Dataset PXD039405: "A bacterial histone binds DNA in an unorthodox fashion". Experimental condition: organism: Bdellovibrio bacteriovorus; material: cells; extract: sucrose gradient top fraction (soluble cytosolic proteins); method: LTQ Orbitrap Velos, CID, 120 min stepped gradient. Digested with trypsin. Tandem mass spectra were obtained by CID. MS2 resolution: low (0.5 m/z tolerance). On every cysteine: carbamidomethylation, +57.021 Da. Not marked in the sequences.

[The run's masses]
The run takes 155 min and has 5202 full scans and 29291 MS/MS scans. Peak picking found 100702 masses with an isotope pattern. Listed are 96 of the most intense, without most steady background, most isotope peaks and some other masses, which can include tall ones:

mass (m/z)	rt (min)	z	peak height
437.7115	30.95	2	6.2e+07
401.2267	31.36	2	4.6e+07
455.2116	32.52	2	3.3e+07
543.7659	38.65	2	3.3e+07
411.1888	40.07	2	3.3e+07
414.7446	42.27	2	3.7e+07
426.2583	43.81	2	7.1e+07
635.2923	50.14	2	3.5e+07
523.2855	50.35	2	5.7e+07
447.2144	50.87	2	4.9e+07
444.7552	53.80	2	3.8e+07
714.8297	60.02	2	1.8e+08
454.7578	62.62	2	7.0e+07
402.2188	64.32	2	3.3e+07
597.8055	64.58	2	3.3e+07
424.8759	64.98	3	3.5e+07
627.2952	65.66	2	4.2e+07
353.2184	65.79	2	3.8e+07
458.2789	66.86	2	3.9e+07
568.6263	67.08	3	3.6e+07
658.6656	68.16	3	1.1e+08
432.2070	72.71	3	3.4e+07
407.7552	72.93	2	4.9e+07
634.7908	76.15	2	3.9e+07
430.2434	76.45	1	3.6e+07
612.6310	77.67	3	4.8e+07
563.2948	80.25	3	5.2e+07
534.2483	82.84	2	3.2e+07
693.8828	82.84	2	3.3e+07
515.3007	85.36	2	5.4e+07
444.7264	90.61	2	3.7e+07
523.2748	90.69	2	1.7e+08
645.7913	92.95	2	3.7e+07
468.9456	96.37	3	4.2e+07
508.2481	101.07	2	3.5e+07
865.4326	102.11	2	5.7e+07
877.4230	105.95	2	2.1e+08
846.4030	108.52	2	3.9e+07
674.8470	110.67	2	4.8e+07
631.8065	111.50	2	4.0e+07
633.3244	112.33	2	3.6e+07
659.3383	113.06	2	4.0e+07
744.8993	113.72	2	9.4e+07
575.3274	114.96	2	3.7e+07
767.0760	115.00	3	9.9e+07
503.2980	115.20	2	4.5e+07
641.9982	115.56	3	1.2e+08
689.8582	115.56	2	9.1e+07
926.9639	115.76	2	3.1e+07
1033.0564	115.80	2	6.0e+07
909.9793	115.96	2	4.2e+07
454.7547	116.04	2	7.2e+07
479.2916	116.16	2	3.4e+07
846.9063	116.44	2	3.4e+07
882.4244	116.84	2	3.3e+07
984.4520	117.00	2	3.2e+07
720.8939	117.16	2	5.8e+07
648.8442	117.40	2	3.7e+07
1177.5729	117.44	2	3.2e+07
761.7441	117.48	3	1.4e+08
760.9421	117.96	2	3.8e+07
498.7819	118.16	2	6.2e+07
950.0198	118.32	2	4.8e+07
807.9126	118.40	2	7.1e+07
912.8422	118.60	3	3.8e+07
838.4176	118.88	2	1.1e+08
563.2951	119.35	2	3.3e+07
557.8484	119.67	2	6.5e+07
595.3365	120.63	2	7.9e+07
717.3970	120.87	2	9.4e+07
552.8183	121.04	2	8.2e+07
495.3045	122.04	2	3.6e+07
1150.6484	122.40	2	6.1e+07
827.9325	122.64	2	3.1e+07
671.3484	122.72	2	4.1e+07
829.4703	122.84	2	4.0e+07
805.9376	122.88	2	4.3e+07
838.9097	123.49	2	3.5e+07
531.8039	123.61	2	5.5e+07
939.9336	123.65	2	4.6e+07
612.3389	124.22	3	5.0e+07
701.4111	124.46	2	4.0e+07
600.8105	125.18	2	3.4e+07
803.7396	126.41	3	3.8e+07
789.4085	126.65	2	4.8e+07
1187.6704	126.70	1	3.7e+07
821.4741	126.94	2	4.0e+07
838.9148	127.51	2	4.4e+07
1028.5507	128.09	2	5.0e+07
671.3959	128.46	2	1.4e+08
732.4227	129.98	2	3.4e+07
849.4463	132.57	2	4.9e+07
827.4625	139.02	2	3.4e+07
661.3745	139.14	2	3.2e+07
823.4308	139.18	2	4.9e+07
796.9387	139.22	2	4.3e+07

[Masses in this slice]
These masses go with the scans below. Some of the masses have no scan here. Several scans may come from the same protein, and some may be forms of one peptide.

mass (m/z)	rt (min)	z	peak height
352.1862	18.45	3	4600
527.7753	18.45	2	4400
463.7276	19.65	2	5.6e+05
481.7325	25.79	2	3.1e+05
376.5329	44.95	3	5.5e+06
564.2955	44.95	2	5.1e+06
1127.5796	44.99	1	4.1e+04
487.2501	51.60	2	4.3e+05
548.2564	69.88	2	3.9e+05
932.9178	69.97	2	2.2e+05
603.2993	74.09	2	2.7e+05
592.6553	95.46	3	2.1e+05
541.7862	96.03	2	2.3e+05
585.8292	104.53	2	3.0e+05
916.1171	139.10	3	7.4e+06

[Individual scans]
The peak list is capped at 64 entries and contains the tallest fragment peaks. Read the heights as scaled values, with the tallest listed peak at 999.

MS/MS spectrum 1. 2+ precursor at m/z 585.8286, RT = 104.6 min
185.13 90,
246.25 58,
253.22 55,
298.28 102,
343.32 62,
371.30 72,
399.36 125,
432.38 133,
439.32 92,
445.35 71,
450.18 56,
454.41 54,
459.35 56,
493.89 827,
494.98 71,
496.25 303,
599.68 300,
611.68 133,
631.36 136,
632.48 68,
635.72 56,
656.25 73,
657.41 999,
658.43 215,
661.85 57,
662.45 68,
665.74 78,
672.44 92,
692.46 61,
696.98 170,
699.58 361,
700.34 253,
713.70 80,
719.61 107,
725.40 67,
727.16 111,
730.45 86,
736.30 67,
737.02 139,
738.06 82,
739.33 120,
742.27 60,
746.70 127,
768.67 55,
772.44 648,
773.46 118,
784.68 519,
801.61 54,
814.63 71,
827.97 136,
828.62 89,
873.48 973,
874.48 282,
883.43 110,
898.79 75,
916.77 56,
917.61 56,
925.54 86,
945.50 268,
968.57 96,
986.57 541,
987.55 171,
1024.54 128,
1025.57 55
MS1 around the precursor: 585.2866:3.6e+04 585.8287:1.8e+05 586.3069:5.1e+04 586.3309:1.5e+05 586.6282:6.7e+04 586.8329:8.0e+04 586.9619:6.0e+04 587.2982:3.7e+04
Leading candidate: ALLTDPQWVK
Certainty: high, 99%
Next best: none
From: FMN oxidoreductase (Bd2664, Q6MJV4)
Explained peaks:
y2 246.25
y3 432.38
y5 657.41
y6 772.44
y7 873.48
y8 986.57
y8^2 493.89
b2 185.13
b3 298.28
b4 399.36
b7 739.33
b8 925.54
b9 1024.54
y8-18 968.57
b5-18 496.25
a4 371.30
y5 isotope 658.43
y6 isotope 773.46
y7 isotope 874.48
y8 isotope 987.55
b9 isotope 1025.57

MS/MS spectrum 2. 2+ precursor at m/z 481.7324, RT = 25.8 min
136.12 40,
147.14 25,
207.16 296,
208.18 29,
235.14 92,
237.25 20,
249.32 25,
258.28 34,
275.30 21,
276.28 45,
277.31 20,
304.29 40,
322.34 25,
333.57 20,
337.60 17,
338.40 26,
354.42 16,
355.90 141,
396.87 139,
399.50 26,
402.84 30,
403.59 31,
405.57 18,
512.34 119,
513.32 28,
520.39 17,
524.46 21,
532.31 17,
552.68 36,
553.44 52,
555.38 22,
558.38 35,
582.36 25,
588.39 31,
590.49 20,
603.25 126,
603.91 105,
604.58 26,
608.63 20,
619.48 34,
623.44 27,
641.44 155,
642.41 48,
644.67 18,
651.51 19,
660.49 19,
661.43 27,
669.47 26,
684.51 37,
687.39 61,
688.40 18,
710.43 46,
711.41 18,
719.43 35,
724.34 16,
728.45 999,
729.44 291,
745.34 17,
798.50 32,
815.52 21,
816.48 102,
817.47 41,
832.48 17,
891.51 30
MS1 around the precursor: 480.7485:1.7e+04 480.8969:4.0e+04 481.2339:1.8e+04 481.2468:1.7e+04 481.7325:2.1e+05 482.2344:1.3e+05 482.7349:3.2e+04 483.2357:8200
Leading candidate: AYSEHVEK
Certainty: high, 99%
Next best: none
From: Soluble lytic murein transglycosylase (Bd2711, Q6MJQ8)
Explained peaks:
y1 147.14
y2 276.28
y4 512.34
y5 641.44
y6 728.45
y7 891.51
b2 235.14
b3 322.34
b5 588.39
b6 687.39
b7 816.48
y2-18 258.28
y5-18 623.44
y6-18 710.43
y6-18^2 355.90
b3-18 304.29
b6-18 669.47
b7-18 798.50
a2 207.16
imm. Y 136.12
y4 isotope 513.32
y5 isotope 642.41
b6 isotope 688.40
y6 isotope 729.44
b7 isotope 817.47

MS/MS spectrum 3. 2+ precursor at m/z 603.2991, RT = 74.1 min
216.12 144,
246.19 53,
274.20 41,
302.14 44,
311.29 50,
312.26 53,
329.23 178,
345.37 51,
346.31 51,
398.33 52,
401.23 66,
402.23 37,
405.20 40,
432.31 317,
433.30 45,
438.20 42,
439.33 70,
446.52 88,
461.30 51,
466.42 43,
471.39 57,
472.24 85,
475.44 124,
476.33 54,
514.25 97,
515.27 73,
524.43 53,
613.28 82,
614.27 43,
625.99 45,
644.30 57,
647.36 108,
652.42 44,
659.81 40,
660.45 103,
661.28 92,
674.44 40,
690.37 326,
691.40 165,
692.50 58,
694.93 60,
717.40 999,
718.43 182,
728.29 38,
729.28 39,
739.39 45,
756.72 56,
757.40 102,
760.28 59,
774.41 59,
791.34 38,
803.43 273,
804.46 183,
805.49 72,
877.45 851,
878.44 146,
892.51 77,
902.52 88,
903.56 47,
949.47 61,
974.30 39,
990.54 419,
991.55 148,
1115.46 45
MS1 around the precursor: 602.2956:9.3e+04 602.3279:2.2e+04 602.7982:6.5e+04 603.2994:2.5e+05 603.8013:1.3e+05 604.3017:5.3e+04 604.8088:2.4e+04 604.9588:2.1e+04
Leading candidate: TNLCGDISVAR
Certainty: high, 99%
Next best: none
From: GDP-perosamine synthase (Bd1679, Q6MMF4)
Explained peaks:
y2 246.19
y3 345.37
y4 432.31
y6 660.45
y7 717.40
y8 877.45
y8^2 439.33
y9 990.54
b2 216.12
b3 329.23
b7 774.41
b3-18 311.29
b3-17 312.26
b4-17 472.24
b6-17 644.30
b7-17 757.40
a4 461.30
y4 isotope 433.30
y7 isotope 718.43
y8 isotope 878.44
y9 isotope 991.55

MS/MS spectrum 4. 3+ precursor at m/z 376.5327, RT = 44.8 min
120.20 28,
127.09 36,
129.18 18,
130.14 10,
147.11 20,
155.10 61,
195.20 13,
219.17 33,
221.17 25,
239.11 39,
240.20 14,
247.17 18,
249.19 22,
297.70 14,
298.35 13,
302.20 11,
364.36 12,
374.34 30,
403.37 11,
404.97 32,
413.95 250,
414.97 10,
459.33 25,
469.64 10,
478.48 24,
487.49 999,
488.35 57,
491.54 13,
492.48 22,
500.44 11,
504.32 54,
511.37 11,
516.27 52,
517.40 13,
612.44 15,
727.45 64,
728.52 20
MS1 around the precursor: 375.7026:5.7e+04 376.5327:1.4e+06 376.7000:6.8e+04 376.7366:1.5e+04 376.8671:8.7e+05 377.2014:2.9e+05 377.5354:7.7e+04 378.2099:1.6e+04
Leading candidate: GPFVDTHVQK
Certainty: high, 99%
Next best: none
From: Small ribosomal subunit protein uS19 (rpsS, Q6MJ18)
Explained peaks:
y3 374.34
y6 727.45
y7^2 413.95
y8^2 487.49
b2 155.10
b5 516.27
y8-18^2 478.48
a2 127.09
imm. F 120.20
b5 isotope 517.40
y6 isotope 728.52

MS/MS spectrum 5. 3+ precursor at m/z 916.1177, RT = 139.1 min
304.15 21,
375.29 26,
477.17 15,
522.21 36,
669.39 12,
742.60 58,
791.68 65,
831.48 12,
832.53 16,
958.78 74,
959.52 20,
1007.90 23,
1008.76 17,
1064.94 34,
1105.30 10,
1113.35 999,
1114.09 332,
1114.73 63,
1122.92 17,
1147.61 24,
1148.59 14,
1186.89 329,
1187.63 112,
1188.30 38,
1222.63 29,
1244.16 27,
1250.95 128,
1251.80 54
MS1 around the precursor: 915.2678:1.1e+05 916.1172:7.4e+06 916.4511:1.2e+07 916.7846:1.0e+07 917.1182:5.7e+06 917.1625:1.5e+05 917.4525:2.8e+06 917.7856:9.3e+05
Leading candidate: not identified

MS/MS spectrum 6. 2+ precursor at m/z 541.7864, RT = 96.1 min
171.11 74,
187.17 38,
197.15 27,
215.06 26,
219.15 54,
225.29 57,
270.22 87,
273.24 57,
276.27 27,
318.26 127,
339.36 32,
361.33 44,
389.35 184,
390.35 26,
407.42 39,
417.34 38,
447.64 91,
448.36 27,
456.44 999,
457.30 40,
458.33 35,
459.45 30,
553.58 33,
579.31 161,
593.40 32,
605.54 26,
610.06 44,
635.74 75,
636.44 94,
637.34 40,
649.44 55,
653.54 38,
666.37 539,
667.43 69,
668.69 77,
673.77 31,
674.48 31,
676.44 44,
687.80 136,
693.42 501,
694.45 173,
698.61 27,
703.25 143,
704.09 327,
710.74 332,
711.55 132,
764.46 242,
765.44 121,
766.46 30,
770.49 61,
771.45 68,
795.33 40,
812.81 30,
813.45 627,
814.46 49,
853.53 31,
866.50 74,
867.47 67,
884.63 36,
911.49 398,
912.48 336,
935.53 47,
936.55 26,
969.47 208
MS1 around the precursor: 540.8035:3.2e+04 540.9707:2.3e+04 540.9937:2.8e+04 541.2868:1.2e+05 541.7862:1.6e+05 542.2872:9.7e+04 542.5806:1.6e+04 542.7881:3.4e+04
Leading candidate: IGVFSFNGNK
Certainty: high, 99%
Next best: none
From: GDP-perosamine synthase (Bd1679, Q6MMF4)
Explained peaks:
y3 318.26
y5 579.31
y6 666.37
y7 813.45
y8 912.48
y9 969.47
b2 171.11
b3 270.22
b4 417.34
b7 765.44
y7-18 795.33
a4 389.35
y6 isotope 667.43
b7 isotope 766.46
y7 isotope 814.46

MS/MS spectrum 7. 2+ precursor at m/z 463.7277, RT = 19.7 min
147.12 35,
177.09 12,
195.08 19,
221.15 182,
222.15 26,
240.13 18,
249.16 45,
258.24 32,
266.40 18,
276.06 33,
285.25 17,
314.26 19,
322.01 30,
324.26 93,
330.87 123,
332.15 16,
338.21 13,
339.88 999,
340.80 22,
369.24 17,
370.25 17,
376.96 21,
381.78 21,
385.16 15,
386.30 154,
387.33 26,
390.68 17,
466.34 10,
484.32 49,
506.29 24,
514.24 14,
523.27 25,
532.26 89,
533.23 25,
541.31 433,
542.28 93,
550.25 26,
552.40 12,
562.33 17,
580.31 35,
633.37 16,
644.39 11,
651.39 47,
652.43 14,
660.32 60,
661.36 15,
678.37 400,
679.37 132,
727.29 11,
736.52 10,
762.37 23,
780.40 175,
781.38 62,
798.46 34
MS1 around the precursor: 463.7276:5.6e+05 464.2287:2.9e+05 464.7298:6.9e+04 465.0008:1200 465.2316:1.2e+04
Leading candidate: TFHGHAEK
Certainty: high, 99%
Next best: none
From: Small ribosomal subunit protein uS19 (rpsS, Q6MJ18)
Explained peaks:
y1 147.12
y2 276.06
y4 484.32
y5 541.31
y6 678.37
y6^2 339.88
b2 249.16
b3 386.30
b5 580.31
b6 651.39
b7 780.40
y2-18 258.24
y5-18 523.27
y6-18 660.32
y6-18^2 330.87
b7-18 762.37
a2 221.15
b3 isotope 387.33
y5 isotope 542.28
b6 isotope 652.43
y6 isotope 679.37
b7 isotope 781.38

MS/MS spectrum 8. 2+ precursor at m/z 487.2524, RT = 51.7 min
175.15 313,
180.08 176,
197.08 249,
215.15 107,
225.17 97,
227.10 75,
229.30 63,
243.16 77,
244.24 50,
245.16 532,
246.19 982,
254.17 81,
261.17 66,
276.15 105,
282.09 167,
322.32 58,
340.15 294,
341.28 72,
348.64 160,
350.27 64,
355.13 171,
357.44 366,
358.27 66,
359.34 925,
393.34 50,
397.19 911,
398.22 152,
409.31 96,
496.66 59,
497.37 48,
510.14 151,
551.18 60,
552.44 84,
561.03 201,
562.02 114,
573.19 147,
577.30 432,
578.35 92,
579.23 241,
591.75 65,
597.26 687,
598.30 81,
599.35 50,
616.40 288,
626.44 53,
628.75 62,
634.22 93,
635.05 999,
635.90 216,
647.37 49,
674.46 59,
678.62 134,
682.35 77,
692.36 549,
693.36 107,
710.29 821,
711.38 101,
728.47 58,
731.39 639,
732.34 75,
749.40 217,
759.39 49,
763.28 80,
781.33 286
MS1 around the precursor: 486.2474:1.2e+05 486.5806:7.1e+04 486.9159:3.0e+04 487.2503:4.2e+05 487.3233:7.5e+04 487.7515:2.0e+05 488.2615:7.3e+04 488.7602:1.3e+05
Leading candidate: no reliable match

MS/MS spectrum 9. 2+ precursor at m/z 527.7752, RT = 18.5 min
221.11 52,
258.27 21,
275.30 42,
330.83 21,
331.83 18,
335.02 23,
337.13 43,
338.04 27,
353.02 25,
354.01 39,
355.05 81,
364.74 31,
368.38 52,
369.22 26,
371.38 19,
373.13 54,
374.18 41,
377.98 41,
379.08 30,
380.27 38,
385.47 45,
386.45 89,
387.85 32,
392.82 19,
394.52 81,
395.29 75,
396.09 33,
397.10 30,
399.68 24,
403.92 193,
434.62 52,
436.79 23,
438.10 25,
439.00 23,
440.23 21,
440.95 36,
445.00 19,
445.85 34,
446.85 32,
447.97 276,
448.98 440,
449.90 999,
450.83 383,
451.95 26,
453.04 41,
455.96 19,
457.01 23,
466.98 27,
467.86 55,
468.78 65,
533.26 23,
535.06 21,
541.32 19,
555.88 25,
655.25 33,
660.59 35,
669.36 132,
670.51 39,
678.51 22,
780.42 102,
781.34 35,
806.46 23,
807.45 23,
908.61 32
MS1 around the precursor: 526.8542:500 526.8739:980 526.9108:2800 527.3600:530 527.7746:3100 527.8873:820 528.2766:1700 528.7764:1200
Relative to scan 7, this peptide measures about 128.10 Da heavier. Recurring here: scan 7's b7. Moved by the same mass, divided by the ion's charge: that scan's y1 to 275.30 (y2 here), y5 to 669.36 (y6 here), y6 to 806.46 (y7 here), y6^2 to 403.92 (y7^2 here).
Leading candidate: TFHGHAEKK
Certainty: fairly high, 95%
Next best: none
From: Small ribosomal subunit protein uS19 (rpsS, Q6MJ18)
Explained peaks:
y2 275.30
y6 669.36
y7 806.46
y7^2 403.92
b7 780.42
b8 908.61
y2-17 258.27
b3-18 368.38
a2 221.11
b3 or y3-18 386.45
y6 isotope 670.51
b7 isotope 781.34

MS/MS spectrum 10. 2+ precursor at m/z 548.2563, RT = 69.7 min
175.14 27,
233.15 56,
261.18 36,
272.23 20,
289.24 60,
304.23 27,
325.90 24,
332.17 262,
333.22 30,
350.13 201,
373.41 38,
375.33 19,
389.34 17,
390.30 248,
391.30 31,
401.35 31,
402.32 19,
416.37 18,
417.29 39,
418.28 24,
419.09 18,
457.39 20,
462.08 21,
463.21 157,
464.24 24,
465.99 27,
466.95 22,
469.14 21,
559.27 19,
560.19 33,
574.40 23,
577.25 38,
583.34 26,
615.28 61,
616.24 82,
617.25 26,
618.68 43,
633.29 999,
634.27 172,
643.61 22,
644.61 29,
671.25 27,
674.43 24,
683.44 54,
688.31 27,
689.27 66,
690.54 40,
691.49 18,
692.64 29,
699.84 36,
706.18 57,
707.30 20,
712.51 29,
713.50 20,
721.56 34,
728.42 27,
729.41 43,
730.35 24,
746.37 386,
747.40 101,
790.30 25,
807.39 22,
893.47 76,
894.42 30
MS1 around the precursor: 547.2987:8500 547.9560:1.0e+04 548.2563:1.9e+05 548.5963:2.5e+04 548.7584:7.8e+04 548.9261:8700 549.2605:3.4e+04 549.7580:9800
Leading candidate: DSFLNETNR
Certainty: high, 99%
Next best: none
From: GDP-perosamine synthase (Bd1679, Q6MMF4)
Explained peaks:
y2 289.24
y3 390.30
y5 633.29
y6 746.37
y7 893.47
b3 350.13
b4 463.21
b5 577.25
b7 807.39
y2-17 272.23
y5-18 615.28
y5-17 616.24
y6-18 728.42
y6-17 729.41
b3-18 332.17
b5-18 559.27
b5-17 560.19
b6-18 688.31
b6-17 689.27
b7-17 790.30
y3 isotope 391.30
b4 isotope 464.24
y5-17 isotope 617.25
y5 isotope 634.27
y6-17 isotope 730.35
y6 isotope 747.40
y7 isotope 894.42

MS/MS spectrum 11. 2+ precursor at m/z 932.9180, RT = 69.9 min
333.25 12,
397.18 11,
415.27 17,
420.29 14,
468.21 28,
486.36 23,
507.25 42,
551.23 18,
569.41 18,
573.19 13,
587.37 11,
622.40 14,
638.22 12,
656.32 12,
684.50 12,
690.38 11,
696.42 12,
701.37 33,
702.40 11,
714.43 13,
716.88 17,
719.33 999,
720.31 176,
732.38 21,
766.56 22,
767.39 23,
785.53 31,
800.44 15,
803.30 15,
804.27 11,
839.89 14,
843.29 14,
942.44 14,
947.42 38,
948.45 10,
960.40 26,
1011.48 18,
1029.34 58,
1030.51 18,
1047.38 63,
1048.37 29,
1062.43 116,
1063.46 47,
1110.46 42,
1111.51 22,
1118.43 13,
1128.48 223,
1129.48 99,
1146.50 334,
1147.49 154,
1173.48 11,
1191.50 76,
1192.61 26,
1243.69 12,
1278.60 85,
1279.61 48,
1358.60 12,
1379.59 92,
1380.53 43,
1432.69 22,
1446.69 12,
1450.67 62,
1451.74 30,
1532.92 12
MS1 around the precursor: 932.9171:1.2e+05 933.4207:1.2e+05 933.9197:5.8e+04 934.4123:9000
Leading candidate: SVEVATSEDEVPDSSGEK
Certainty: high, 99%
Next best: none
From: Soluble lytic murein transglycosylase (Bd2711, Q6MJQ8)
Explained peaks:
y5 507.25
y7 719.33
y9 947.42
y10 1062.43
y11 1191.50
y12 1278.60
y13 1379.59
y14 1450.67
b5 486.36
b10 1047.38
b11 1146.50
b13 1358.60
y7-18 701.37
y14-18 1432.69
b5-18 468.21
b10-18 1029.34
b11-18 1128.48
y7-18 isotope 702.40
y7 isotope 720.31
y9 isotope 948.45
b10-18 isotope 1030.51
b10 isotope 1048.37
y10 isotope 1063.46
b11-18 isotope 1129.48
b11 isotope 1147.49
y11 isotope 1192.61
y12 isotope 1279.61
y13 isotope 1380.53
y14 isotope 1451.74

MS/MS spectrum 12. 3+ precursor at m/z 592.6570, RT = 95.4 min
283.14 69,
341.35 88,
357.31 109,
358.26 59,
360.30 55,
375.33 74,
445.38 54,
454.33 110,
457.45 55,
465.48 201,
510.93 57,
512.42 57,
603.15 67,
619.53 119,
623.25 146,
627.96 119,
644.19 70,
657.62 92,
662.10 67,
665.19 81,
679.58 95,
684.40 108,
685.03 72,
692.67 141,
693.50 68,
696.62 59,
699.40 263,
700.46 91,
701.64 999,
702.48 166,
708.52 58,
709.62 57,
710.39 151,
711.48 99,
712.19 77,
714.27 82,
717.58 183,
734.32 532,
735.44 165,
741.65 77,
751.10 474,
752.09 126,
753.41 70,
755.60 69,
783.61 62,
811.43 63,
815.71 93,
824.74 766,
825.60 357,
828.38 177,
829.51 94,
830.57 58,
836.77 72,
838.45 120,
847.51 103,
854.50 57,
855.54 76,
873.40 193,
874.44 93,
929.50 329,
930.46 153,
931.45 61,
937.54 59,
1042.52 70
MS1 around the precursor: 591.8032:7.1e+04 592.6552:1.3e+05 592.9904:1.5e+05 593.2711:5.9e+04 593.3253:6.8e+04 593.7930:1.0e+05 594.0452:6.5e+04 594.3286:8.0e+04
Leading candidate: KFVPVYITENMIGHK
Certainty: high, 99%
Next best: none
From: Small ribosomal subunit protein uS19 (rpsS, Q6MJ18)
Explained peaks:
y3 341.35
y4 454.33
y6 699.40
y7 828.38
y8 929.50
y8^2 465.48
y9 1042.52
y12^2 701.64
y13^2 751.10
y14^2 824.74
b3 375.33
b6 734.32
b7 847.51
b11^2 662.10
y7-17 811.43
b3-18 357.31
b14^2 or y14-18^2 815.71
y6 isotope 700.46
b6 isotope 735.44
y7 isotope 829.51
y8 isotope 930.46

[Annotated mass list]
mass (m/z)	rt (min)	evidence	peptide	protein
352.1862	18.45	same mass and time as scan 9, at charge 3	TFHGHAEKK	rpsS
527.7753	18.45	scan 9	TFHGHAEKK	rpsS
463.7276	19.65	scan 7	TFHGHAEK	rpsS
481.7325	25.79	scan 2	AYSEHVEK	Soluble lytic murein transglycosylase (Q6MJQ8)
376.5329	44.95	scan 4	GPFVDTHVQK	rpsS
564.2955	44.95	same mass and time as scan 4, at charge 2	GPFVDTHVQK	rpsS
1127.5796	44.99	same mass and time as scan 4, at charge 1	GPFVDTHVQK	rpsS
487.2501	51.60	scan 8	unknown	-
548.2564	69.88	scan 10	DSFLNETNR	GDP-perosamine synthase (Q6MMF4)
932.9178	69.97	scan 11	SVEVATSEDEVPDSSGEK	Soluble lytic murein transglycosylase (Q6MJQ8)
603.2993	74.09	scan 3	TNLCGDISVAR	GDP-perosamine synthase (Q6MMF4)
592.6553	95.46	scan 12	KFVPVYITENMIGHK	rpsS
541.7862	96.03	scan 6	IGVFSFNGNK	GDP-perosamine synthase (Q6MMF4)
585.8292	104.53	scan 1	ALLTDPQWVK	FMN oxidoreductase (Q6MJV4)
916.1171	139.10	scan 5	unknown	-

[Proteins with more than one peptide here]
- Scans 2 and 11: 2 peptides of Soluble lytic murein transglycosylase (Bd2711, Q6MJQ8). These scans cover residues 502-519 and 611-618 of its 790 residues.
- Scans 3, 6 and 10: 3 peptides of GDP-perosamine synthase (Bd1679, Q6MMF4). These scans cover residues 205-214, 326-334 and 354-364 of its 382 residues.
- Scans 4, 7, 9 and 12: 4 peptides of Small ribosomal subunit protein uS19 (rpsS, Q6MJ18). These scans cover residues 8-17, 56-70 and 79-87 of its 95 residues.